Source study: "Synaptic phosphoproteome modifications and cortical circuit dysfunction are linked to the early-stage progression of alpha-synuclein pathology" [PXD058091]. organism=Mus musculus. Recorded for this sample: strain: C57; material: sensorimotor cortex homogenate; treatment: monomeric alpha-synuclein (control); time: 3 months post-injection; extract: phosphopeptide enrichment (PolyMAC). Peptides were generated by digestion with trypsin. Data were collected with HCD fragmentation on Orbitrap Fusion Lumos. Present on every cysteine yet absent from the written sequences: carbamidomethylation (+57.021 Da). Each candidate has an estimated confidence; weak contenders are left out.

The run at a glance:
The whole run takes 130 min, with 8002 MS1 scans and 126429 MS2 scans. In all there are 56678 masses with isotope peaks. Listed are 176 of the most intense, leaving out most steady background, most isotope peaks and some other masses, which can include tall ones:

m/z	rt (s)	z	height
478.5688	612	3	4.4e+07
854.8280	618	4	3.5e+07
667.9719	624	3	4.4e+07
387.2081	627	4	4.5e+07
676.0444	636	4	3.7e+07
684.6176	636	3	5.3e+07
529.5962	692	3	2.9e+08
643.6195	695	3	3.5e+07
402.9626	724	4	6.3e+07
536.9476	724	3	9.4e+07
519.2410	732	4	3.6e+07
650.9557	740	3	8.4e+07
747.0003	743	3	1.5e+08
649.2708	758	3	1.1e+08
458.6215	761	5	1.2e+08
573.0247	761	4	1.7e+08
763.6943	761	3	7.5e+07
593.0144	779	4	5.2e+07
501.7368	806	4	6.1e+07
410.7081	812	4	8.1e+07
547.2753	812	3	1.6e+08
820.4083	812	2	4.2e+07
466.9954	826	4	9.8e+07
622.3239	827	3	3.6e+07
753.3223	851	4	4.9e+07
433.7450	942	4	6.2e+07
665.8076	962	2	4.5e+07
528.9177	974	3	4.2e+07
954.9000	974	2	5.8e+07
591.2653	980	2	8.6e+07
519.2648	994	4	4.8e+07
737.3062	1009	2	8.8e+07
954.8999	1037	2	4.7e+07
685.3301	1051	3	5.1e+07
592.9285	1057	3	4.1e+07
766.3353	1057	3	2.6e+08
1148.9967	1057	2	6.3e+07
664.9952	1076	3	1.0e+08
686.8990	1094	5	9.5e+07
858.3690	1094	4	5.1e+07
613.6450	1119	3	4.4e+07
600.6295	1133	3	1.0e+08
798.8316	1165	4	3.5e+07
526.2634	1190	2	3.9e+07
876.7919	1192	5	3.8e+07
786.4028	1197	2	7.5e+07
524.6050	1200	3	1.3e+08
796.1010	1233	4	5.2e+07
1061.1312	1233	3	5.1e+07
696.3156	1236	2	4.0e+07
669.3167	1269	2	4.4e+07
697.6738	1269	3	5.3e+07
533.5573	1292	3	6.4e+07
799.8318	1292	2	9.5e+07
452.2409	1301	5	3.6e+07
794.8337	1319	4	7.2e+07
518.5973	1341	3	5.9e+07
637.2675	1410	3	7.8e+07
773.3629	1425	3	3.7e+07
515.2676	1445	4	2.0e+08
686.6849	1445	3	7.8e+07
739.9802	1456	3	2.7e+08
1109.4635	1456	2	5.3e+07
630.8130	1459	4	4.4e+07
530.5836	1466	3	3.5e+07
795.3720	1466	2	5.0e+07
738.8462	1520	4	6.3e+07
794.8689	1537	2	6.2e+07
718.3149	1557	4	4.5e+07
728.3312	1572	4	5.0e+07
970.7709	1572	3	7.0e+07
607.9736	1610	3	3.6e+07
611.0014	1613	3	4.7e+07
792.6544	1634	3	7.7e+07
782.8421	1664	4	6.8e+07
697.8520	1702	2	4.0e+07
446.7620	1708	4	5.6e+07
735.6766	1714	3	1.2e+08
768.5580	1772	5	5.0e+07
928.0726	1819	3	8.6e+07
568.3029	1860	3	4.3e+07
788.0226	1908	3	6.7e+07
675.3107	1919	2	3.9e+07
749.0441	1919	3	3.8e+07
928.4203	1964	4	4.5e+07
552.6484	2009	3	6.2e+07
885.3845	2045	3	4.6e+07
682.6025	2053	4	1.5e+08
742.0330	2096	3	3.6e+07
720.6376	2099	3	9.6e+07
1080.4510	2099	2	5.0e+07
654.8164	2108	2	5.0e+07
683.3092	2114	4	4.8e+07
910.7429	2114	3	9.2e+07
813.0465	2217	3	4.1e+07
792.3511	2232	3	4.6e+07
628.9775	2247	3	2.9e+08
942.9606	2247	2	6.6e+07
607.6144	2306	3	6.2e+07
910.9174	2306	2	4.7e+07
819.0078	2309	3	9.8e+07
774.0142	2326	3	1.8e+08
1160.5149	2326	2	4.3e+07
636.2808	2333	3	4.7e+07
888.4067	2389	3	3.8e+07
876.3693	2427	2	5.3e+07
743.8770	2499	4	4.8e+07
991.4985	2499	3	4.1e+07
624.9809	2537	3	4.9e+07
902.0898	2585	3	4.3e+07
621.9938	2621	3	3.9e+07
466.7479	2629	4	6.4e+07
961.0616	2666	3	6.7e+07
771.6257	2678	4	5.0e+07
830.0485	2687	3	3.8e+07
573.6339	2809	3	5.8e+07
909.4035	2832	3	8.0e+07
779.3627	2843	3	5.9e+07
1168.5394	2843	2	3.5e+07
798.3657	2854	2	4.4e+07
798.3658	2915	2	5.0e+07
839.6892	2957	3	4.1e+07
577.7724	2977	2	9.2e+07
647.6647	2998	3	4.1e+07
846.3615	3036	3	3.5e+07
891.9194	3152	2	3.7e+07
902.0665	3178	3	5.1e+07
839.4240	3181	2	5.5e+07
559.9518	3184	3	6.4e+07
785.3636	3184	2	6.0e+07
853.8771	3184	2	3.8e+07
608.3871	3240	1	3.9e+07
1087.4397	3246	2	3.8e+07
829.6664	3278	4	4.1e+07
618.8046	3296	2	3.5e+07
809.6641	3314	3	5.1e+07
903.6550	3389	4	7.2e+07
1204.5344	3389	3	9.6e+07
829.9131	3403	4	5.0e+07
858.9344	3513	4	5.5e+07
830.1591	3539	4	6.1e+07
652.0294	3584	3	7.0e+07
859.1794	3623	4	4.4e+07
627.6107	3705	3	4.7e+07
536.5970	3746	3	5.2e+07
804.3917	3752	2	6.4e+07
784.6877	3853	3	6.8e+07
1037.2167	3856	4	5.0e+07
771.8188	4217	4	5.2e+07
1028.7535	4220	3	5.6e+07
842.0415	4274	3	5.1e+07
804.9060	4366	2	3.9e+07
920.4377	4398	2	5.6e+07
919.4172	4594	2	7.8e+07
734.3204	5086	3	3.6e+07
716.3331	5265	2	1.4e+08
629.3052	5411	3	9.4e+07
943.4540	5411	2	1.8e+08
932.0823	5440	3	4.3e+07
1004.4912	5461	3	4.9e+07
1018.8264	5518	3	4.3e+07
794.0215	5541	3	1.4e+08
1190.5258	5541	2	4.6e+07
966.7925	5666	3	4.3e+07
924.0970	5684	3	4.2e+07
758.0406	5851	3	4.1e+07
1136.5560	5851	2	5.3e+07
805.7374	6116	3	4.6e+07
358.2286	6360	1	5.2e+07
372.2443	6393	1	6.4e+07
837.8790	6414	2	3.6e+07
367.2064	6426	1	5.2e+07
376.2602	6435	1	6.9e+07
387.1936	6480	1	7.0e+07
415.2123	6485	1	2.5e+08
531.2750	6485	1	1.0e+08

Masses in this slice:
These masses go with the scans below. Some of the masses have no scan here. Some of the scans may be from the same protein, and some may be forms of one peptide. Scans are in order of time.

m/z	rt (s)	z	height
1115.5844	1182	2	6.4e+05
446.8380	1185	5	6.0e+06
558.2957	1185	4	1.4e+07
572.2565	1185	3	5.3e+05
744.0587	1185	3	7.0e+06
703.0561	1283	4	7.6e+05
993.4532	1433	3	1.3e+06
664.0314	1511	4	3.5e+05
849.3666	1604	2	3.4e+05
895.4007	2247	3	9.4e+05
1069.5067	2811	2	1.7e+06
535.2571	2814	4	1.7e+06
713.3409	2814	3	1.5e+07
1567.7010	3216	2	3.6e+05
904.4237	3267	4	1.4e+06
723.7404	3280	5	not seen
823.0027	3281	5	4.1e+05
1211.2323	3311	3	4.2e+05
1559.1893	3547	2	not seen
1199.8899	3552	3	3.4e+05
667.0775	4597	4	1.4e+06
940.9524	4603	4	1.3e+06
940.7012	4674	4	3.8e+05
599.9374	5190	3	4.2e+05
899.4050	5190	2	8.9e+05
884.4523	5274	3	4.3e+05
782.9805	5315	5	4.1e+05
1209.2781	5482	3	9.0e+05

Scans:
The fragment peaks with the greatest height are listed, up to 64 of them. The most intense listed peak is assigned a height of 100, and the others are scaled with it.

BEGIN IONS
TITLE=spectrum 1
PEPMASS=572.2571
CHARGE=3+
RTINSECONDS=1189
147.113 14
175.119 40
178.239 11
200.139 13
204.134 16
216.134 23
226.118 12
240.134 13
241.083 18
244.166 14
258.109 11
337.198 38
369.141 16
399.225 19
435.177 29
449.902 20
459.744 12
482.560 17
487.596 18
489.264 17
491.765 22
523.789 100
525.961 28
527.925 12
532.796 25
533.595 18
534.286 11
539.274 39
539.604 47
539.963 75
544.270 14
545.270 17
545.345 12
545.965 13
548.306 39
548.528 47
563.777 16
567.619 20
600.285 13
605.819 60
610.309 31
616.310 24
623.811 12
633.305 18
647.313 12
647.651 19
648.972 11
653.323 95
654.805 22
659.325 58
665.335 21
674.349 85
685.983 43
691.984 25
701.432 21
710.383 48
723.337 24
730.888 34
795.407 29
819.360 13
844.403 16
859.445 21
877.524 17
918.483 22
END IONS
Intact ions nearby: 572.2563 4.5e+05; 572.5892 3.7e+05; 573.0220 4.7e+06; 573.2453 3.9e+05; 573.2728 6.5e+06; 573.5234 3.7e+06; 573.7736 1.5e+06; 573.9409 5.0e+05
Possible peptides:
1) QT[Phospho]SSSPEGCGVEIKR - possible
2) QTS[Phospho]SSPEGCGVEIKR - unlikely
3) QTSS[Phospho]SPEGCGVEIKR - unlikely
The doubt is over which residue is modified.
From: DNA repair endonuclease XPF (Ercc4, Q9QZD4)
Matched peaks (best match): 175.119: y(1); 545.345: y(4); 701.432: y(6); 918.483: y(8); 459.744: y(8)++; 616.310: y(11)++; 200.139: y(3)-NH3++

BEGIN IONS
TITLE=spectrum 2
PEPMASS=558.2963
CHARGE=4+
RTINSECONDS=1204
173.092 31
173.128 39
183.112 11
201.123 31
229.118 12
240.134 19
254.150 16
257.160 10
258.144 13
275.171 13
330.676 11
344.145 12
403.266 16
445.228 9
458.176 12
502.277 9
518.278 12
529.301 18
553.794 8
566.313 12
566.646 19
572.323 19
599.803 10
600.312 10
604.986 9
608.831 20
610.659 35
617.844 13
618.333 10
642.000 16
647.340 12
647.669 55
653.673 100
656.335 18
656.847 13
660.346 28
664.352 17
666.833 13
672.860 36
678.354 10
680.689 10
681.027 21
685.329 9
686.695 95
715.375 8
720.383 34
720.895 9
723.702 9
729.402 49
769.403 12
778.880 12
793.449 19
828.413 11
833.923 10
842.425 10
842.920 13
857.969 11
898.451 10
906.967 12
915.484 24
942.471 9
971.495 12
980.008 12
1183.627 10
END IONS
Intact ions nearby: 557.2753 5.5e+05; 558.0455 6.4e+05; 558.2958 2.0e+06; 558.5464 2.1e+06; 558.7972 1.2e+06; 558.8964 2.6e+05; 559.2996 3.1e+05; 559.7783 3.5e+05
Possible peptides:
1) KELDESVLGQTGPYRRPER - probable
From: Mitochondrial import inner membrane translocase subunit TIM44 (Timm44, O35857)
Matched peaks: 566.313: y(9)++; 715.375: y(12)++; 258.144: b(2); 971.495: b(9); 915.484: b(16)++; 610.659: b(16)+++; 240.134: b(2)-H2O; 828.413: b(15)-H2O++; 906.967: b(16)-NH3++; 553.794: prec-H2O++++

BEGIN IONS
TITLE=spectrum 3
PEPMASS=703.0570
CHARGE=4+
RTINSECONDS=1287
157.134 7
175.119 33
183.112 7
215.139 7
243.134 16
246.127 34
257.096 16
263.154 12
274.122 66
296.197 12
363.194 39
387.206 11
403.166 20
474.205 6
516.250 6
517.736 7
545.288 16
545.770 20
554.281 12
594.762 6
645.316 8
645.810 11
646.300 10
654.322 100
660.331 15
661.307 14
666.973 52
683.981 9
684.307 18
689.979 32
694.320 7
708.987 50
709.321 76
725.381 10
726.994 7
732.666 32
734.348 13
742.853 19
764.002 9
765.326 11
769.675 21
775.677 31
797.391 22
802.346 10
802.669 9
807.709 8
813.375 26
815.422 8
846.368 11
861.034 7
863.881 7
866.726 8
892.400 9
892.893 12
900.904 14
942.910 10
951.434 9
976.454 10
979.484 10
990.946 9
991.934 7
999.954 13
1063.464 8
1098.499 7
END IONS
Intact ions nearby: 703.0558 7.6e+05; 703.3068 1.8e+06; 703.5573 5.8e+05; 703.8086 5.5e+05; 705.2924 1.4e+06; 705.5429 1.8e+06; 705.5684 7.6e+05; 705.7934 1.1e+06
Possible peptides:
1) ICLEAGS[Phospho]PTGSGDQSSRGEDAEGHRR - probable
From: APC membrane recruitment protein 2 (Amer2, Q8CCJ4)
Matched peaks: 175.119: y(1); 263.154: y(4)++; 725.381: y(6); 363.194: y(6)++; 742.853: y(13)++; 900.904: y(17)++; 951.434: y(18)++; 999.954: y(19)++; 666.973: y(19)+++; 765.326: y(22)+++; 274.122: b(2); 387.206: b(3); 516.250: b(4); 863.881: y(16)-NH3++; 942.910: y(18)-NH3++; 990.946: y(19)-H2O++; 1098.499: y(22)-H3PO4++; 246.127: a(2); 403.166: int. CLE; 474.205: int. CLEA

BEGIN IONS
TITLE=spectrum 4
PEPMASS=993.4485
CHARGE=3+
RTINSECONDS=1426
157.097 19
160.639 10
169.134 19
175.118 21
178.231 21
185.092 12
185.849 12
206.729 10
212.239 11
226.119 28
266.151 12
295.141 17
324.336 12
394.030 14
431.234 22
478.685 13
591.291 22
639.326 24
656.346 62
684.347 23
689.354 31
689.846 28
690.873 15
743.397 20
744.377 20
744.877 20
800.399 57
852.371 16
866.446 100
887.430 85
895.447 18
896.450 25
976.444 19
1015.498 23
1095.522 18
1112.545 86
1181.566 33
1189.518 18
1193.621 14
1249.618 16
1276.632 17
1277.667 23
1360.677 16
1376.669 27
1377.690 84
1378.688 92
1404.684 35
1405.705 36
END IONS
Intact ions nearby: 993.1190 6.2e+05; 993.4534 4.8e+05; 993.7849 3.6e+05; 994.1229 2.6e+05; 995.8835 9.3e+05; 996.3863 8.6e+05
Possible peptides:
1) SPSQQRLS[Phospho]PQGQQPVS[Phospho]PQSGSPQQQR with an M+1 precursor - probable
2) SPS[Phospho]QQRLSPQGQQPVS[Phospho]PQSGSPQQQR with an M+1 precursor - unlikely
The doubt is over which residue is modified.
From: Synapsin-3 (Syn3, Q8JZP2)
Matched peaks (best match): 175.118: y(1); 431.234: y(3); 656.346: y(5); 800.399: y(7); 887.430: y(8); 1015.498: y(9); 1112.545: y(10); 185.092: b(2); 684.347: b(6); 639.326: y(5)-NH3; 1095.522: y(10)-NH3; 1181.566: y(11)-H3PO4; 591.291: y(11)-H3PO4++; 1377.690: y(13)-H3PO4; 689.354: y(13)-H3PO4++; 866.446: b(8)-H3PO4; 1276.632: b(12)-H3PO4; 1404.684: b(13)-H3PO4; 157.097: a(2); 226.119: int. PQ; 1378.688: y(13)-H3PO4 iso1

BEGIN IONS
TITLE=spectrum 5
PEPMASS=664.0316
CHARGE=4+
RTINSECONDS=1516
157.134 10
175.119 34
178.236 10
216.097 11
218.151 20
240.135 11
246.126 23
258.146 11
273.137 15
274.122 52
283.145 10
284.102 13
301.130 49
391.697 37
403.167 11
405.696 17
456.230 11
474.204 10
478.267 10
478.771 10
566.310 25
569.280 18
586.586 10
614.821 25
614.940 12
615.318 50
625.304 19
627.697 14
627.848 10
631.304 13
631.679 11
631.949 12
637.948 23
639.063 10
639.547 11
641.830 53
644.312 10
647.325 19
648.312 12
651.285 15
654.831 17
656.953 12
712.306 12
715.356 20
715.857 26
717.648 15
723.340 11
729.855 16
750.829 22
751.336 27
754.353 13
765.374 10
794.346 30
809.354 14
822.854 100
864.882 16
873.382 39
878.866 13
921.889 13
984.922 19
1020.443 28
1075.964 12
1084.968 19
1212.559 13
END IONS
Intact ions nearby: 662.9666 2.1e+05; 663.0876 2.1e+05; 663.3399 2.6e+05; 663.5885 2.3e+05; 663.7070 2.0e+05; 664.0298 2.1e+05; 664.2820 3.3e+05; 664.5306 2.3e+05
Against scan 3, this peptide measures about 156.10 Da lighter. The peaks in common include scan 3's b(2) and y(1). Moved by the same mass, divided by the ion's charge: scan 3's y(6) to 569.280 (y(5) here), y(17)++ to 822.854 (y(16)++ here), y(18)++ to 873.382 (y(17)++ here), y(19)++ to 921.889 (y(18)++ here), y(19)+++ to 614.940 (y(18)+++ here).
Possible peptides:
1) ICLEAGS[Phospho]PTGSGDQSSRGEDAEGHR - confident
From: APC membrane recruitment protein 2 (Amer2, Q8CCJ4)
Matched peaks: 175.119: y(1); 569.280: y(5); 750.829: y(14)++; 794.346: y(15)++; 822.854: y(16)++; 873.382: y(17)++; 921.889: y(18)++; 614.940: y(18)+++; 274.122: b(2); 644.312: b(6); 984.922: y(20)-H3PO4++; 1020.443: y(21)-H3PO4++; 1084.968: y(22)-H3PO4++; 246.126: a(2); 639.547: prec-H3PO4++++; 403.167: int. CLE; 474.204: int. CLEA; 751.336: y(14)++ iso1

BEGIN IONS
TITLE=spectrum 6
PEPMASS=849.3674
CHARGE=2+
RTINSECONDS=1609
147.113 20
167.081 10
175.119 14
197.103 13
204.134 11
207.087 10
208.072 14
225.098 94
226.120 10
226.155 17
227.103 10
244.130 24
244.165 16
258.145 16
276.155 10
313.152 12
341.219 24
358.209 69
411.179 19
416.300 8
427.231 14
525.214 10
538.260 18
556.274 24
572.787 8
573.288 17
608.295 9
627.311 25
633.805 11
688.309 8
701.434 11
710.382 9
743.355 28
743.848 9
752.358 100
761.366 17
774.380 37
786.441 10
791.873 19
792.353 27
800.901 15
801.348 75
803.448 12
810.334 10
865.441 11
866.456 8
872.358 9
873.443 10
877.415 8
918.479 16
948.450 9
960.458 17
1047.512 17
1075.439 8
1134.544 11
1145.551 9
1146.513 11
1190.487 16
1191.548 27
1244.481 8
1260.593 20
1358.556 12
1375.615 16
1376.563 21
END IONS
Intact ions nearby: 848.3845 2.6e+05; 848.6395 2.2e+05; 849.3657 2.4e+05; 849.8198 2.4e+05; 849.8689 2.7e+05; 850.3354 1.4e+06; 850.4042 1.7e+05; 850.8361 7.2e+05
Possible peptides:
1) [Gln->pyro-Glu]-QTSSS[Phospho]PEGCGVEIKR - unlikely
2) [Gln->pyro-Glu]-QTSS[Phospho]SPEGCGVEIKR - unlikely
3) [Gln->pyro-Glu]-QT[Phospho]SSSPEGCGVEIKR - unlikely
4) [Gln->pyro-Glu]-QTS[Phospho]SSPEGCGVEIKR - unlikely
The doubt is over which residue is modified.
From: DNA repair endonuclease XPF (Ercc4, Q9QZD4)
Matched peaks (best match): 175.119: y(1); 416.300: y(3); 701.434: y(6); 918.479: y(8); 1047.512: y(9); 572.787: y(10)++

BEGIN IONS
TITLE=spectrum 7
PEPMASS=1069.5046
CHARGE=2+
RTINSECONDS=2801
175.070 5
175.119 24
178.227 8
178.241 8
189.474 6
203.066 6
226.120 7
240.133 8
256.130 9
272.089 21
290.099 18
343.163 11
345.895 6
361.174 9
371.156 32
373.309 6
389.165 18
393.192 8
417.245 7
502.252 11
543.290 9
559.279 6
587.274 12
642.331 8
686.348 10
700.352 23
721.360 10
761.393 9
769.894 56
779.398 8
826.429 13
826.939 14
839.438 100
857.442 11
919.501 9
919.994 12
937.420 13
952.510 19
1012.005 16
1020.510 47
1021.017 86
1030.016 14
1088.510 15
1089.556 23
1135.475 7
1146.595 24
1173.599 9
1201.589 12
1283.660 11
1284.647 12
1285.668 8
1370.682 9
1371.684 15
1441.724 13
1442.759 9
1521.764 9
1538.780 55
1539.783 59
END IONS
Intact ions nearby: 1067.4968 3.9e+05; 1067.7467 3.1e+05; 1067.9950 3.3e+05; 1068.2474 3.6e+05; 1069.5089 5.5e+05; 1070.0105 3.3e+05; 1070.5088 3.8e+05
Possible peptides:
1) SDSVLPASHGHLPQAGS[Phospho]LER - confident
From: Misshapen-like kinase 1 (Mink1, Q9JM52)
Matched peaks: 175.119: y(1); 417.245: y(3); 937.420: y(8); 203.066: b(2); 290.099: b(3); 389.165: b(4); 502.252: b(5); 1088.510: b(11); 1201.589: b(12); 543.290: y(5)-H3PO4; 839.438: y(8)-H3PO4; 952.510: y(9)-H3PO4; 1146.595: y(11)-H3PO4; 1283.660: y(12)-H3PO4; 642.331: y(12)-H3PO4++; 1370.682: y(13)-H3PO4; 1441.724: y(14)-H3PO4; 721.360: y(14)-H3PO4++; 1538.780: y(15)-H3PO4; 769.894: y(15)-H3PO4++; 826.429: y(16)-H3PO4++; 919.501: y(18)-H3PO4++; 272.089: b(3)-H2O; 371.156: b(4)-H2O; 175.070: a(2); 361.174: a(4); 1173.599: a(12); 1020.510: prec-H3PO4++; 226.120: int. PQ; 256.130: int. PAS; 826.939: y(16)-H3PO4++ iso1; 919.994: y(18)-H3PO4++ iso1; 1021.017: prec-H3PO4++ iso1; 1371.684: y(13)-H3PO4 iso1; 1539.783: y(15)-H3PO4 iso1

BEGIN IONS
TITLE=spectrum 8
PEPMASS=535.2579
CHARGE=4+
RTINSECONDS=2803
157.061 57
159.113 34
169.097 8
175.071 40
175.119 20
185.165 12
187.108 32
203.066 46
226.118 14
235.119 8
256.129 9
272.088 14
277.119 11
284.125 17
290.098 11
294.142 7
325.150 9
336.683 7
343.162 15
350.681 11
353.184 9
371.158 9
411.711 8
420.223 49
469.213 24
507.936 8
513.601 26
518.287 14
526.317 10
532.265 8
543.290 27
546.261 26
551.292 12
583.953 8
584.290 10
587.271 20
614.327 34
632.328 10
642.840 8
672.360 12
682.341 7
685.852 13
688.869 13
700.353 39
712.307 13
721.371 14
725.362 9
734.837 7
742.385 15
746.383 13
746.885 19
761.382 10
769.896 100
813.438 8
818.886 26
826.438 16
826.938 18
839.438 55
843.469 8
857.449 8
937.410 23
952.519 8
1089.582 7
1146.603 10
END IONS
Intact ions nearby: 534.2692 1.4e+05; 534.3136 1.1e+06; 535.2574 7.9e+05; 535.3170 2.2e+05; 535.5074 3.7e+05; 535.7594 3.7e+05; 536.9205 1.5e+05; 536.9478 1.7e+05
Same neutral mass as scan 7, at another charge and at about the same time. Recurring here: scan 7's b(2), b(3), y(1) and y(8).
Possible peptides:
1) SDSVLPASHGHLPQAGS[Phospho]LER - confident
From: Misshapen-like kinase 1 (Mink1, Q9JM52)
Matched peaks: 175.119: y(1); 712.307: y(6); 937.410: y(8); 469.213: y(8)++; 734.837: y(13)++; 818.886: y(15)++; 546.261: y(15)+++; 583.953: y(16)+++; 203.066: b(2); 290.098: b(3); 543.290: y(5)-H3PO4; 614.327: y(6)-H3PO4; 742.385: y(7)-H3PO4; 839.438: y(8)-H3PO4; 420.223: y(8)-H3PO4++; 952.519: y(9)-H3PO4; 1089.582: y(10)-H3PO4; 1146.603: y(11)-H3PO4; 685.852: y(13)-H3PO4++; 721.371: y(14)-H3PO4++; 769.896: y(15)-H3PO4++; 826.438: y(16)-H3PO4++; 272.088: b(3)-H2O; 371.158: b(4)-H2O; 175.071: a(2); 159.113: int. SV-CO; 169.097: int. PA; 187.108: int. SV; 226.118: int. PQ; 256.129: int. PAS; 587.271: int. PASHGH; 584.290: y(16)+++ iso1; 826.938: y(16)-H3PO4++ iso1

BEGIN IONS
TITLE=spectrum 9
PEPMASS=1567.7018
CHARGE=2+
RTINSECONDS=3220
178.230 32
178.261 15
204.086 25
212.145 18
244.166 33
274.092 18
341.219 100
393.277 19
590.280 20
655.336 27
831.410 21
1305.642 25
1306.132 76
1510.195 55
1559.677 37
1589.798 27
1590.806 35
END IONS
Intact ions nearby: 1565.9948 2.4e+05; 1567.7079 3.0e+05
Possible peptides:
1) QNS[Phospho]DPTSEGPGPSPNPPSWVRPDNEAPPK - unlikely
2) QNSDPTSEGPGPS[Phospho]PNPPSWVRPDNEAPPK - unlikely
3) QNSDPTS[Phospho]EGPGPSPNPPSWVRPDNEAPPK - unlikely
The doubt is over which residue is modified.
From: Misshapen-like kinase 1 (Mink1, Q9JM52), if the peptide is right
Matched peaks (best match): 244.166: y(2); 341.219: y(3); 655.336: y(6); 1589.798: y(14); 1305.642: y(25)++; 1590.806: y(14) iso1

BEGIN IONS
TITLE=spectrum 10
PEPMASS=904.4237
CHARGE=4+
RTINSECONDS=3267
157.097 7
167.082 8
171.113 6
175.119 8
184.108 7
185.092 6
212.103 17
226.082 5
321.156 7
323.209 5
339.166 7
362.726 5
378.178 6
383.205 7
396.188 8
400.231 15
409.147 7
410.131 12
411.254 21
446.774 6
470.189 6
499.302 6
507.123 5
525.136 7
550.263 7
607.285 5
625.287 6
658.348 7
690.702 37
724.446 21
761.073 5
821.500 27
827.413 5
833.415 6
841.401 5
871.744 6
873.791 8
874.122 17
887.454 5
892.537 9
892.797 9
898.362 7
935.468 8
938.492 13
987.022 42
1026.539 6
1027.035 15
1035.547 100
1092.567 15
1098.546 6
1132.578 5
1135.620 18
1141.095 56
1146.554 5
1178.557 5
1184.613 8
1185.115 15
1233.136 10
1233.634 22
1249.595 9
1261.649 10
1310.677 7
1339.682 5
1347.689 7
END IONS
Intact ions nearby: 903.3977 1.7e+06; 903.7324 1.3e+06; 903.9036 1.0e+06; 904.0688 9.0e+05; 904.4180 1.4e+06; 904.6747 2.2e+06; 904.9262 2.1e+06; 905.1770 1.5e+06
Possible peptides:
1) QNS[Phospho]DPTSEGPGPSPNPPSWVRPDNEAPPKVPQR - probable
From: Misshapen-like kinase 1 (Mink1, Q9JM52)
Matched peaks: 175.119: y(1); 400.231: y(3); 499.302: y(4); 724.446: y(6); 362.726: y(6)++; 821.500: y(7); 411.254: y(7)++; 892.537: y(8); 446.774: y(8)++; 1135.620: y(10); 1347.689: y(12); 938.492: y(16)++; 987.022: y(17)++; 658.348: y(17)+++; 1035.547: y(18)++; 690.702: y(18)+++; 1092.567: y(19)++; 1141.095: y(20)++; 761.073: y(20)+++; 1184.613: y(21)++; 1233.136: y(22)++; 1261.649: y(23)++; 873.791: y(24)+++; 892.797: y(25)+++; 525.136: b(4); 383.205: y(3)-NH3; 1233.634: y(11)-NH3; 1026.539: y(18)-H2O++; 1027.035: y(18)-NH3++; 1132.578: y(20)-NH3++; 226.082: b(2)-NH3; 507.123: b(4)-H2O; 898.362: b(9)-H3PO4; 157.097: int. PS-CO; 167.082: int. PS-H2O; 184.108: int. PN-CO; 185.092: int. PS; 212.103: int. PN; 323.209: int. PPK; 339.166: int. PGPS; 396.188: int. PSPN; 550.263: int. PGPSPN; 874.122: y(24)+++ iso1; 1185.115: y(21)++ iso1

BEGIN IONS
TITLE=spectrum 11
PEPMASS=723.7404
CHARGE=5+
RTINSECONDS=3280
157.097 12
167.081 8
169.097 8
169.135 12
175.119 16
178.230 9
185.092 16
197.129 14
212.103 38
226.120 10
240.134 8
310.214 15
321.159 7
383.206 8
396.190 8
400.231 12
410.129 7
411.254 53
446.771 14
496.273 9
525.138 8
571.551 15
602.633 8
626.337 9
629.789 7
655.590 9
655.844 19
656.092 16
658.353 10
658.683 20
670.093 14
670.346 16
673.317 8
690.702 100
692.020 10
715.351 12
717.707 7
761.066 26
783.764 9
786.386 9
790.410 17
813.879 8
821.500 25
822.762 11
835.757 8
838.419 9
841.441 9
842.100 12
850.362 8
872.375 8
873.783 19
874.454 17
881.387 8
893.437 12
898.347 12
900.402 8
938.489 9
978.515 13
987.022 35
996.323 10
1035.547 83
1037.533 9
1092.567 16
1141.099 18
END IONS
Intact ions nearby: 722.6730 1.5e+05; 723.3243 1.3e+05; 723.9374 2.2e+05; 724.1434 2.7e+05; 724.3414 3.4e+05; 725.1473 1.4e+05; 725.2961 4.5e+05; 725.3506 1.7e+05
Possible peptides:
1) QNS[Phospho]DPTSEGPGPSPNPPSWVRPDNEAPPKVPQR - possible
2) QNSDPTSEGPGPS[Phospho]PNPPSWVRPDNEAPPKVPQR - unlikely
3) QNSDPTS[Phospho]EGPGPSPNPPSWVRPDNEAPPKVPQR - unlikely
4) QNSDPT[Phospho]SEGPGPSPNPPSWVRPDNEAPPKVPQR - unlikely
The doubt is over which residue is modified.
From: Misshapen-like kinase 1 (Mink1, Q9JM52)
Matched peaks (best match): 175.119: y(1); 400.231: y(3); 821.500: y(7); 411.254: y(7)++; 446.771: y(8)++; 938.489: y(16)++; 987.022: y(17)++; 658.353: y(17)+++; 1035.547: y(18)++; 690.702: y(18)+++; 1092.567: y(19)++; 1141.099: y(20)++; 761.066: y(20)+++; 841.441: y(23)+++; 873.783: y(24)+++; 525.138: b(4); 996.323: b(9); 383.206: y(3)-NH3; 978.515: y(17)-NH3++; 898.347: b(9)-H3PO4; 157.097: int. PS-CO; 167.081: int. PS-H2O; 169.097: int. AP; 169.135: int. VP-CO; 185.092: int. PS; 197.129: int. VP; 212.103: int. PN; 226.120: int. PQ; 396.190: int. PSPN; 626.337: int. PSWVR; 658.683: y(17)+++ iso1

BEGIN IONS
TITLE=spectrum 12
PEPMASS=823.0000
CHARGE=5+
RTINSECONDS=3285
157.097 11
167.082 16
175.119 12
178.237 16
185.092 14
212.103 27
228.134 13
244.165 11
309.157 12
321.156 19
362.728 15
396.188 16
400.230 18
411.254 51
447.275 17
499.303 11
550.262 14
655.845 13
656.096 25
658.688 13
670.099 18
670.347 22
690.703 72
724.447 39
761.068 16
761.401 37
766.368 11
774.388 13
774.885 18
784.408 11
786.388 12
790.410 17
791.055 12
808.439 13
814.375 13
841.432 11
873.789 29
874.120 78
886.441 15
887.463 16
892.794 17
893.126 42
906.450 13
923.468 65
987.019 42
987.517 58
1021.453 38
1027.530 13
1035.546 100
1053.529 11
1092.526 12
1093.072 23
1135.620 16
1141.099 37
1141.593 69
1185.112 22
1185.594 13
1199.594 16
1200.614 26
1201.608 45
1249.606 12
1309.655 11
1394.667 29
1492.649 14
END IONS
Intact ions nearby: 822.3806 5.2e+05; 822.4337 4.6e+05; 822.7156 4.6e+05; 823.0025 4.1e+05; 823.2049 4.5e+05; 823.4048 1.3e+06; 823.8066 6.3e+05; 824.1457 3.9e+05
Compared with scan 10, the neutral mass is about 496.30 Da heavier. The peaks in common include scan 10's y(10), y(17)++, y(18)++, y(18)+++, y(20)++, y(20)+++, y(24)+++ and y(25)+++. Shifted by that mass: scan 10's b(4) to 1021.453 (b(9) here).
Possible peptides:
1) GAVIRQNS[Phospho]DPTSEGPGPSPNPPSWVRPDNEAPPKVPQR - probable
From: Misshapen-like kinase 1 (Mink1, Q9JM52)
Matched peaks: 175.119: y(1); 400.230: y(3); 499.303: y(4); 724.447: y(6); 362.728: y(6)++; 411.254: y(7)++; 1135.620: y(10); 987.019: y(17)++; 1035.546: y(18)++; 690.703: y(18)+++; 1141.099: y(20)++; 761.068: y(20)+++; 841.432: y(23)+++; 873.789: y(24)+++; 892.794: y(25)+++; 228.134: b(3); 1021.453: b(9); 1492.649: b(14); 808.439: b(8)-H3PO4; 923.468: b(9)-H3PO4; 1394.667: b(14)-H3PO4; 774.885: b(16)-H3PO4++; 157.097: int. PS-CO; 167.082: int. PS-H2O; 185.092: int. PS; 212.103: int. PN; 309.157: int. PNP; 396.188: int. PSPN; 550.262: int. PGPSPN; 761.401: y(20)+++ iso1; 874.120: y(24)+++ iso1; 893.126: y(25)+++ iso1; 987.517: y(17)++ iso1; 1141.593: y(20)++ iso1

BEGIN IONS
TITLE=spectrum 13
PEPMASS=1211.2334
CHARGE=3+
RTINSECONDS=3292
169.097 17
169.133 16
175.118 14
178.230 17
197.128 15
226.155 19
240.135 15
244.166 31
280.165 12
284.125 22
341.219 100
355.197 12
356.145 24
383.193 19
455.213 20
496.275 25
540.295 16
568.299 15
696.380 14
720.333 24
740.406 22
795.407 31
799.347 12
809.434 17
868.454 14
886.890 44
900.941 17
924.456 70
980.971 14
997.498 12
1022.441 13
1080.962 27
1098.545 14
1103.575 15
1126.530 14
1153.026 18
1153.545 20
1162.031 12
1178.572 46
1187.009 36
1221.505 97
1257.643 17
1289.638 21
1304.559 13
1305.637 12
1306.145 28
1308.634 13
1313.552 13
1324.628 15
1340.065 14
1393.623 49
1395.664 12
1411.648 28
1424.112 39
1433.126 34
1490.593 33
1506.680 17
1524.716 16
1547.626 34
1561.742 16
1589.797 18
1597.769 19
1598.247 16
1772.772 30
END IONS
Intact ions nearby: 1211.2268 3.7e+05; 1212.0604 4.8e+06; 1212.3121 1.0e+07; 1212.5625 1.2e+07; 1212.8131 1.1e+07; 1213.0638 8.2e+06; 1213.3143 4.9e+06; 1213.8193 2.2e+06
Possible peptides:
1) GAVIRQN[Deamidated]S[Phospho]DPTSEGPGPSPNPPSWVRPDNEAPPK - likely
2) GAVIRQ[Deamidated]NS[Phospho]DPTSEGPGPSPNPPSWVRPDNEAPPK - unlikely
From: Misshapen-like kinase 1 (Mink1, Q9JM52)
Matched peaks (best match): 244.166: y(2); 1589.797: y(14); 795.407: y(14)++; 1098.545: y(21)++; 1305.637: y(25)++; 341.219: b(4); 740.406: b(7); 1022.441: b(9); 226.155: y(2)-H2O; 809.434: b(8)-H3PO4; 924.456: b(9)-H3PO4; 1395.664: b(14)-H3PO4; 1561.742: b(30)-H3PO4++; 1178.572: prec-H3PO4+++; 284.125: int. EGP; 1306.145: y(25)++ iso1

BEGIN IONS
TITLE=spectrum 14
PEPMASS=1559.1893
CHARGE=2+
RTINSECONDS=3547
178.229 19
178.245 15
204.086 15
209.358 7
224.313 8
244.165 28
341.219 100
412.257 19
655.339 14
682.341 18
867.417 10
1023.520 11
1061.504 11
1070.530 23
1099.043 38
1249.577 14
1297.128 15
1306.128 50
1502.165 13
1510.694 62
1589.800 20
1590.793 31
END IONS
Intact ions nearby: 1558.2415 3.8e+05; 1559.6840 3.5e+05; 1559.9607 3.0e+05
Possible peptides:
1) [Gln->pyro-Glu]-QNSDPTSEGPGPS[Phospho]PNPPSWVRPDNEAPPK - possible
2) [Gln->pyro-Glu]-QNS[Phospho]DPTSEGPGPSPNPPSWVRPDNEAPPK - unlikely
3) [Gln->pyro-Glu]-QNSDPTS[Phospho]EGPGPSPNPPSWVRPDNEAPPK - unlikely
4) [Gln->pyro-Glu]-QNSDPT[Phospho]SEGPGPSPNPPSWVRPDNEAPPK - unlikely
The doubt is over which residue is modified.
From: Misshapen-like kinase 1 (Mink1, Q9JM52)
Matched peaks (best match): 244.165: y(2); 341.219: y(3); 412.257: y(4); 655.339: y(6); 867.417: y(8); 1023.520: y(9); 1589.800: y(14); 1061.504: y(19)++; 1590.793: y(14) iso1

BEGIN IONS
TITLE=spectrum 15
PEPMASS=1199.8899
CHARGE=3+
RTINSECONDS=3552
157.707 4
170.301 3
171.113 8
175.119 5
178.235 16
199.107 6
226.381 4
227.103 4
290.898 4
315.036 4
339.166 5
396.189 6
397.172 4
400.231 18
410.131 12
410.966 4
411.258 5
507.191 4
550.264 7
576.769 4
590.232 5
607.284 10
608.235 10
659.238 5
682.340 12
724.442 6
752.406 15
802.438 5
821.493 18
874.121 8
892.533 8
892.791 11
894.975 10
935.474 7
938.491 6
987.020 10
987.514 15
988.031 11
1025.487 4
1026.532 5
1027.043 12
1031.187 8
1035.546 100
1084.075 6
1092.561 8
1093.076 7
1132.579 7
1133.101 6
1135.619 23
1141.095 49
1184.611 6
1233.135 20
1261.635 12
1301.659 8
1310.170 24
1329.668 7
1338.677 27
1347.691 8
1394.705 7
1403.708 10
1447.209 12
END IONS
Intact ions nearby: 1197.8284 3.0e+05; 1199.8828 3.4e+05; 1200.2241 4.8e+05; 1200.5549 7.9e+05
Compared with scan 10, this peptide measures about 17.02 Da lighter. The peaks in common include that scan's y(16)++, y(17)++, y(18)++, y(19)++, y(20)++, y(21)++, y(22)++ and y(23)++.
Possible peptides:
1) [Gln->pyro-Glu]-QNS[Phospho]DPTSEGPGPSPNPPSWVRPDNEAPPKVPQR - likely
2) [Gln->pyro-Glu]-QNSDPT[Phospho]SEGPGPSPNPPSWVRPDNEAPPKVPQR - unlikely
3) [Gln->pyro-Glu]-QNSDPTS[Phospho]EGPGPSPNPPSWVRPDNEAPPKVPQR - unlikely
The doubt is over which residue is modified.
From: Misshapen-like kinase 1 (Mink1, Q9JM52)
Matched peaks (best match): 175.119: y(1); 400.231: y(3); 724.442: y(6); 821.493: y(7); 411.258: y(7)++; 892.533: y(8); 1135.619: y(10); 1347.691: y(12); 752.406: y(13)++; 894.975: y(15)++; 938.491: y(16)++; 987.020: y(17)++; 1035.546: y(18)++; 1092.561: y(19)++; 1141.095: y(20)++; 1184.611: y(21)++; 1233.135: y(22)++; 1261.635: y(23)++; 1310.170: y(24)++; 1338.677: y(25)++; 1329.668: y(12)-H2O; 1026.532: y(18)-H2O++; 1027.043: y(18)-NH3++; 1132.579: y(20)-NH3++; 1301.659: y(24)-NH3++; 1394.705: y(26)-NH3++; 410.131: b(4)-H3PO4; 507.191: b(5)-H3PO4; 608.235: b(6)-H3PO4; 171.113: int. PT-CO; 199.107: int. PT; 339.166: int. PGPS; 396.189: int. PSPN; 550.264: int. PGPSPN; 987.514: y(17)++ iso1

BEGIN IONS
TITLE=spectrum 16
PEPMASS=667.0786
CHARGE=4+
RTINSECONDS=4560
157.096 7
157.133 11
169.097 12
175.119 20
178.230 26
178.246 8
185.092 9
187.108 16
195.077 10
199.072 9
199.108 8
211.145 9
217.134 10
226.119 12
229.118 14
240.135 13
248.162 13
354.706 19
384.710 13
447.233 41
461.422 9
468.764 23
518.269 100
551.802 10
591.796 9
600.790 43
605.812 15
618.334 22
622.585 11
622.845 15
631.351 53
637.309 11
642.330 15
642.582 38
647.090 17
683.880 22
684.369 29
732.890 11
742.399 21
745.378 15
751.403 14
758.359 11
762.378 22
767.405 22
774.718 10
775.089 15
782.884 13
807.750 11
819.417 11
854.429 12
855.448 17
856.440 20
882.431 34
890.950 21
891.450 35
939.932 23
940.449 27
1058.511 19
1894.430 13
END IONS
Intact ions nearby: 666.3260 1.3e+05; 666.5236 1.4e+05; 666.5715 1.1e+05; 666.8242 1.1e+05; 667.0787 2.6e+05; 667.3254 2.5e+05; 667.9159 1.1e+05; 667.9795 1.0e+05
Possible peptides:
1) FPAAARPRS[Phospho]PS[Phospho]PISTLSHLAGSAGR with an M+1 precursor - probable
From: Metabotropic glutamate receptor 5 (Grm5, Q3UVX5)
Matched peaks: 175.119: y(1); 447.233: y(5); 518.269: y(6); 631.351: y(7); 384.710: y(8)++; 855.448: y(9); 683.880: y(14)++; 468.764: b(9)-H3PO4++; 600.790: b(11)-H3PO4++; 856.440: b(16)-H3PO4++; 939.932: b(17)-H2O++; 217.134: a(2); 642.330: prec-H3PO4++++; 240.135: int. PAA; 642.582: prec-H3PO4++++ iso1

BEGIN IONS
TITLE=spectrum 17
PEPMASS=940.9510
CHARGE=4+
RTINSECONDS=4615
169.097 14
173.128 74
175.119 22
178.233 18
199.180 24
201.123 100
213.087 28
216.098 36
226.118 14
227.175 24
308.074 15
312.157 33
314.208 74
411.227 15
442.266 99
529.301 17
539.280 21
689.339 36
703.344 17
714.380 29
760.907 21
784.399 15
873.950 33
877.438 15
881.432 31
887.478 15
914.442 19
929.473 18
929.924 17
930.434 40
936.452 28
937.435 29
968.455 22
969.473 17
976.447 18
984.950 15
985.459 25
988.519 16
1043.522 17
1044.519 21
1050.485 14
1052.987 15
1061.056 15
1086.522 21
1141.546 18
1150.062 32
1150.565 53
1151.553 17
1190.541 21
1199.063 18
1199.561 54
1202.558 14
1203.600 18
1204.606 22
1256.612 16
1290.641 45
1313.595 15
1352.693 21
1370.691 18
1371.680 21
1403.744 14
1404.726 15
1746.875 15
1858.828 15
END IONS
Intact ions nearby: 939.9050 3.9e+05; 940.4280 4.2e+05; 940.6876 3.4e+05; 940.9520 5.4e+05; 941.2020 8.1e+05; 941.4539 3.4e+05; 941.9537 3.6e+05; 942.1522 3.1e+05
Possible peptides:
1) SLLLADSNGYTNLPDVVQPSHS[Phospho]PTEN[Deamidated]SKGQSPPTK with an M+1 precursor - possible
2) SLLLADSNGYTNLPDVVQ[Deamidated]PSHS[Phospho]PTENSKGQSPPTK with an M+1 precursor - unlikely
3) SLLLADSN[Deamidated]GYTNLPDVVQPSHS[Phospho]PTENSKGQSPPTK with an M+1 precursor - unlikely
From: Misshapen-like kinase 1 (Mink1, Q9JM52)
Matched peaks (best match): 442.266: y(4); 529.301: y(5); 714.380: y(7); 1371.680: y(13); 1199.561: y(22)++; 201.123: b(2); 314.208: b(3); 1256.612: y(12)-H2O; 881.432: y(17)-H3PO4++; 1150.565: y(22)-H3PO4++; 1190.541: y(22)-H2O++; 173.128: a(2); 936.452: prec-NH3++++; 312.157: int. PDV; 411.227: int. PDVV; 539.280: int. PDVVQ

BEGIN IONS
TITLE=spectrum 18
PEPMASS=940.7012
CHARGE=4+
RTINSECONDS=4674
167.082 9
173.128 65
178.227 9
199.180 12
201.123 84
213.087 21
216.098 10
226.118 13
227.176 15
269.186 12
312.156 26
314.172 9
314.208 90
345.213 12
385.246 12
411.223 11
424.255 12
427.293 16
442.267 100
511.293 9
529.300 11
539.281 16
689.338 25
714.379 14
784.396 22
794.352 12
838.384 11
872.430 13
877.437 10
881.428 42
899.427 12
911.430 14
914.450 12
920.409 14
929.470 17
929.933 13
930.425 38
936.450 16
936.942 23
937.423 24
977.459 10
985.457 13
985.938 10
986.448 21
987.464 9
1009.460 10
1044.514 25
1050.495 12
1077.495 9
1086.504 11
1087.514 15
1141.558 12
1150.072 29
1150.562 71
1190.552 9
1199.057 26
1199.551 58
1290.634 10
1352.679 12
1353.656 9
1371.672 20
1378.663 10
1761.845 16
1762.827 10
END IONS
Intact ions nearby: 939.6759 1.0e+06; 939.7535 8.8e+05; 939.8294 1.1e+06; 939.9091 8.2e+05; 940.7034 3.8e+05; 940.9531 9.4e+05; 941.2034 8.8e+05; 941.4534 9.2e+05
Possible peptides:
1) SLLLADSNGYTNLPDVVQPSHSPTEN[Deamidated]S[Phospho]KGQSPPTK - probable
From: Misshapen-like kinase 1 (Mink1, Q9JM52)
Matched peaks: 345.213: y(3); 442.267: y(4); 529.300: y(5); 714.379: y(7); 1009.460: y(9); 930.425: y(17)++; 1199.551: y(22)++; 201.123: b(2); 314.208: b(3); 427.293: b(4); 424.255: y(4)-H2O; 511.293: y(5)-H2O; 1353.656: y(13)-H3PO4; 1761.845: y(17)-H3PO4; 881.428: y(17)-H3PO4++; 985.938: y(18)-NH3++; 1044.514: y(20)-H3PO4++; 1150.562: y(22)-H3PO4++; 1190.552: y(22)-H2O++; 173.128: a(2); 936.450: prec-NH3++++; 199.180: int. LL-CO; 213.087: int. PD; 216.098: int. TN; 226.118: int. QP; 227.176: int. LL; 312.156: int. PDV; 314.172: int. DVV; 411.223: int. PDVV; 539.281: int. PDVVQ

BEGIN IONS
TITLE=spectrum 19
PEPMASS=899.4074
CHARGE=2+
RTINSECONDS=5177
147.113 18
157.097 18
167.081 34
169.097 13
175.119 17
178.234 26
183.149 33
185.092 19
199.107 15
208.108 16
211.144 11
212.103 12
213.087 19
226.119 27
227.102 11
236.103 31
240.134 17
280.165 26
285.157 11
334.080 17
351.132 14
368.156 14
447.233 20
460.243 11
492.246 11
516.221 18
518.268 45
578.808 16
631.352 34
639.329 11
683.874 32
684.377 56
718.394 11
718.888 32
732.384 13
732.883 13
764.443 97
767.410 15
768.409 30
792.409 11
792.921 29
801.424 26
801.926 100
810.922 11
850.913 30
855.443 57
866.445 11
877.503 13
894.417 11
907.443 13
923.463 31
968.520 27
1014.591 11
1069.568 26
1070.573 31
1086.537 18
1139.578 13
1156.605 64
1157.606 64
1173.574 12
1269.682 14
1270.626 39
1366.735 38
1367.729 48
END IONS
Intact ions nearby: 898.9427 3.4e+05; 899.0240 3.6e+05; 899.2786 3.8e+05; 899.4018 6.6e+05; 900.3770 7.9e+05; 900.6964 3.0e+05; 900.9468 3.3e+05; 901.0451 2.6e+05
Possible peptides:
1) S[Phospho]PS[Phospho]PISTLSHLAGSAGR - probable
From: Metabotropic glutamate receptor 5 (Grm5, Q3UVX5)
Matched peaks: 175.119: y(1); 447.233: y(5); 518.268: y(6); 631.352: y(7); 768.409: y(8); 855.443: y(9); 968.520: y(10); 1069.568: y(11); 1156.605: y(12); 578.808: y(12)++; 1269.682: y(13); 1366.735: y(14); 683.874: y(14)++; 1139.578: y(12)-NH3; 718.394: y(15)-H3PO4++; 167.081: b(2)-H3PO4; 334.080: b(3)-H3PO4; 1070.573: y(11) iso1; 1157.606: y(12) iso1; 1367.729: y(14) iso1

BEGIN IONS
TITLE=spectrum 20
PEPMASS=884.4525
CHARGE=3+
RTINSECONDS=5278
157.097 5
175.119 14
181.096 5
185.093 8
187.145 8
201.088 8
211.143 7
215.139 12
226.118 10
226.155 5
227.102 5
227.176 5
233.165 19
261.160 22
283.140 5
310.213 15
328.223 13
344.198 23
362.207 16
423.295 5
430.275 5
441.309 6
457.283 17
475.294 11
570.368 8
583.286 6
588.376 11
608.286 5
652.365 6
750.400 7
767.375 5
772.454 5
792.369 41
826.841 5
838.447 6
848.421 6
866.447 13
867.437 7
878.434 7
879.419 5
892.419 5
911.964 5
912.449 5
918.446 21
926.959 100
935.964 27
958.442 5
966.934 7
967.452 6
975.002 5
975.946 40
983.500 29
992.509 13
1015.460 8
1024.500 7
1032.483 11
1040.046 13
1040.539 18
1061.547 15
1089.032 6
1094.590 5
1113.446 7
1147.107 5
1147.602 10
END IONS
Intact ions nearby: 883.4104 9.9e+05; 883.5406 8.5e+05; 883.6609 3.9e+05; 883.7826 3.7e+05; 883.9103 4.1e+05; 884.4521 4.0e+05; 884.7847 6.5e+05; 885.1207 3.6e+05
Possible peptides:
1) FITLLLPGGAQTAVRPGS[Phospho]PSTSNMR - probable
From: Transformation/transcription domain-associated protein (Trrap, A0A1D5RLL4)
Matched peaks: 175.119: y(1); 608.286: y(5); 792.369: y(7); 1113.446: y(10); 975.946: y(19)++; 1032.483: y(20)++; 1089.032: y(21)++; 261.160: b(2); 362.207: b(3); 475.294: b(4); 588.376: b(5); 1015.460: y(10)-H3PO4; 926.959: y(19)-H3PO4++; 966.934: y(19)-H2O++; 983.500: y(20)-H3PO4++; 1040.046: y(21)-H3PO4++; 1147.107: y(23)-H3PO4++; 344.198: b(3)-H2O; 457.283: b(4)-H2O; 570.368: b(5)-H2O; 233.165: a(2); 157.097: int. PS-CO; 185.093: int. PS; 187.145: int. IT-CO; 211.143: int. LP; 215.139: int. IT; 227.176: int. LL; 283.140: int. PGGA; 310.213: int. ITL-H2O; 328.223: int. ITL; 441.309: int. ITLL; 1040.539: y(21)-H3PO4++ iso1; 1147.602: y(23)-H3PO4++ iso1

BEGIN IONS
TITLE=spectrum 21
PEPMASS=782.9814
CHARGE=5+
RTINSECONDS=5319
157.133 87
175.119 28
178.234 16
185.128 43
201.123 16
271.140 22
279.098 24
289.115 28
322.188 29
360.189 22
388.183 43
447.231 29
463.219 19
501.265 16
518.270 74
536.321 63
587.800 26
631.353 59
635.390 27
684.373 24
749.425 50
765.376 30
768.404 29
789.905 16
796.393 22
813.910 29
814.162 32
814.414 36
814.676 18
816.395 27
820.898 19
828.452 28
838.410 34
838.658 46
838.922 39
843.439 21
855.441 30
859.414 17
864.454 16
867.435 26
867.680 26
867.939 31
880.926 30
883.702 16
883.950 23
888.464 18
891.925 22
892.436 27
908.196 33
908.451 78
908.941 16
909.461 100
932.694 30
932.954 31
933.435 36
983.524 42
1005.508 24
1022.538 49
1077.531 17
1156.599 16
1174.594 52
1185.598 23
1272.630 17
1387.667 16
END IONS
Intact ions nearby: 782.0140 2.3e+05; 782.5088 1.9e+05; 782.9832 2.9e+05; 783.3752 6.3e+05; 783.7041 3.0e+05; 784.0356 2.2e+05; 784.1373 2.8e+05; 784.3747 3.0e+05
Compared with scan 19, this peptide measures about 2113.07 Da heavier. The peaks in common include that scan's y(1), y(5), y(6), y(7), y(8), y(9) and y(12).
Possible peptides:
1) ALYDVAEAEERFPAAARPRS[Phospho]PS[Phospho]PISTLSHLAGSAGR - likely
From: Metabotropic glutamate receptor 5 (Grm5, Q3UVX5), if the peptide is right
Matched peaks: 175.119: y(1); 447.231: y(5); 518.270: y(6); 631.353: y(7); 768.404: y(8); 855.441: y(9); 1156.599: y(12); 185.128: b(2); 463.219: b(4); 838.410: y(9)-NH3; 157.133: a(2)
Probable co-eluting peptide: SSNVLSEDQDSYLCNVTLFR, 3+, precursor 783.03. Ions: 289.115: b(3); 322.188: y(2); 388.183: b(4); 501.265: b(5); 536.321: y(4); 635.390: y(5); 749.425: y(6); 909.461: y(7); 1022.538: y(8); 1387.667: y(11)

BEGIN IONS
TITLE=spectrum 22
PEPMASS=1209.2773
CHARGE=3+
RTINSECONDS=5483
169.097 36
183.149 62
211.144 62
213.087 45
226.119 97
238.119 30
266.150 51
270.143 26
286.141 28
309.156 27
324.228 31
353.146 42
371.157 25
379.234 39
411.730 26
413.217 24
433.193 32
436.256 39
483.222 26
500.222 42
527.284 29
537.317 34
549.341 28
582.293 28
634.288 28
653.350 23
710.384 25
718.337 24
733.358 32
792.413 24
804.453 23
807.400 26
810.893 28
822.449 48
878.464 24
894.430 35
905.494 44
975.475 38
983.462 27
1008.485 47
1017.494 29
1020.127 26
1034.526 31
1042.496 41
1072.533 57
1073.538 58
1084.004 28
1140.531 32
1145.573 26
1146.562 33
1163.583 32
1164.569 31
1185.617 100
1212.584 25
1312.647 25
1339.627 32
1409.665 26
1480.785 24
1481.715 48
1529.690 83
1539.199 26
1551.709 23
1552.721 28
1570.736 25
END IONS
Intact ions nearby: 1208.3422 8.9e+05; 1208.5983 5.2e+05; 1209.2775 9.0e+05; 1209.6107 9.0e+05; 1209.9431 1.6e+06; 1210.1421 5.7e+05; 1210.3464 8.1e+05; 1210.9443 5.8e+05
Possible peptides:
1) LPPAPCIRPGGS[Phospho]PPAAPASASLPQPILSNQGILGDE - possible
From: Isoform 6 of Nischarin (Nisch, Q80TM9-6) (or a close relative), if the peptide is right
Matched peaks: 433.193: y(4); 1480.785: y(14); 211.144: b(2); 379.234: b(4); 905.494: b(8); 894.430: b(18)++; 1073.538: b(22)++; 1185.617: b(12)-H3PO4; 1008.485: b(21)-NH3++; 183.149: a(2); 266.150: int. PPA; 286.141: int. LGD; 324.228: int. PIL; 413.217: int. NQGI; 436.256: int. LPQP; 527.284: int. PASASL; 549.341: int. PQPIL

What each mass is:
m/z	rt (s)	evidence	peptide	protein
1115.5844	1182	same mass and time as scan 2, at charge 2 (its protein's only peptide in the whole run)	KELDESVLGQTGPYRRPER	Timm44 (rests on one peptide)
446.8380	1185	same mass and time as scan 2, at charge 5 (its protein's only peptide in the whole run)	KELDESVLGQTGPYRRPER	Timm44 (rests on one peptide)
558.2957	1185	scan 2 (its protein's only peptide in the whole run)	KELDESVLGQTGPYRRPER	Timm44 (rests on one peptide)
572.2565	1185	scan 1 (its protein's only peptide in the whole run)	QT[Phospho]SSSPEGCGVEIKR (site uncertain)	Ercc4 (rests on one peptide)
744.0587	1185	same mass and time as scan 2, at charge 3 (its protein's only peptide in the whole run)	KELDESVLGQTGPYRRPER	Timm44 (rests on one peptide)
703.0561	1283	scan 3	ICLEAGS[Phospho]PTGSGDQSSRGEDAEGHRR	Amer2
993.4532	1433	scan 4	SPSQQRLS[Phospho]PQGQQPVS[Phospho]PQSGSPQQQR with an M+1 precursor (site uncertain)	Syn3
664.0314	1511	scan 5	ICLEAGS[Phospho]PTGSGDQSSRGEDAEGHR	Amer2
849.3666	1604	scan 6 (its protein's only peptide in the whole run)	[Gln->pyro-Glu]-QTSSS[Phospho]PEGCGVEIKR (site uncertain)	Ercc4 (rests on one peptide)
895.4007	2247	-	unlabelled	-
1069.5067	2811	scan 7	SDSVLPASHGHLPQAGS[Phospho]LER	Mink1
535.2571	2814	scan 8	SDSVLPASHGHLPQAGS[Phospho]LER	Mink1
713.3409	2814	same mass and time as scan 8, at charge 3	SDSVLPASHGHLPQAGS[Phospho]LER	Mink1
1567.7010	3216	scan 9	QNS[Phospho]DPTSEGPGPSPNPPSWVRPDNEAPPK (only a guess)	Mink1, if the peptide is right
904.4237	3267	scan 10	QNS[Phospho]DPTSEGPGPSPNPPSWVRPDNEAPPKVPQR	Mink1
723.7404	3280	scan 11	QNS[Phospho]DPTSEGPGPSPNPPSWVRPDNEAPPKVPQR (site uncertain)	Mink1
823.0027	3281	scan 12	GAVIRQNS[Phospho]DPTSEGPGPSPNPPSWVRPDNEAPPKVPQR	Mink1
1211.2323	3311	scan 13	GAVIRQN[Deamidated]S[Phospho]DPTSEGPGPSPNPPSWVRPDNEAPPK (uncertain)	Mink1
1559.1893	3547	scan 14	[Gln->pyro-Glu]-QNSDPTSEGPGPS[Phospho]PNPPSWVRPDNEAPPK (site uncertain)	Mink1
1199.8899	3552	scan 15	[Gln->pyro-Glu]-QNS[Phospho]DPTSEGPGPSPNPPSWVRPDNEAPPKVPQR (site uncertain)	Mink1
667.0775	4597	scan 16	FPAAARPRS[Phospho]PS[Phospho]PISTLSHLAGSAGR with an M+1 precursor	Grm5
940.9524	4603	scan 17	SLLLADSNGYTNLPDVVQPSHS[Phospho]PTEN[Deamidated]SKGQSPPTK with an M+1 precursor (uncertain)	Mink1
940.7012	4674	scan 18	SLLLADSNGYTNLPDVVQPSHSPTEN[Deamidated]S[Phospho]KGQSPPTK	Mink1
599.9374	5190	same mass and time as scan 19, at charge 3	S[Phospho]PS[Phospho]PISTLSHLAGSAGR	Grm5
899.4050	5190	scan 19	S[Phospho]PS[Phospho]PISTLSHLAGSAGR	Grm5
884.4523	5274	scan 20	FITLLLPGGAQTAVRPGS[Phospho]PSTSNMR	Trrap
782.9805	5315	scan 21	ALYDVAEAEERFPAAARPRS[Phospho]PS[Phospho]PISTLSHLAGSAGR (uncertain)	Grm5, if the peptide is right
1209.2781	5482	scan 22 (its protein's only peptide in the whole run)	LPPAPCIRPGGS[Phospho]PPAAPASASLPQPILSNQGILGDE (uncertain)	Nisch (or a close relative), if the peptide is right (rests on one peptide)

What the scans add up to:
- Scans 3 and 5: 2 peptides of APC membrane recruitment protein 2 (Amer2, Q8CCJ4). These scans cover residues 274-299 of its 672 residues.
- Scans 7, 8, 10, 11, 12, 13, 14, 15, 17 and 18: 6 peptides of Misshapen-like kinase 1 (Mink1, Q9JM52). These scans cover residues 637-674, 713-732 and 873-907 of its 1308 residues. Scan 9 may belong here too.
- Scans 16 and 19: 2 peptides of Metabotropic glutamate receptor 5 (Grm5, Q3UVX5). These scans cover residues 1006-1030 of its 1203 residues. Scan 21 may belong here too.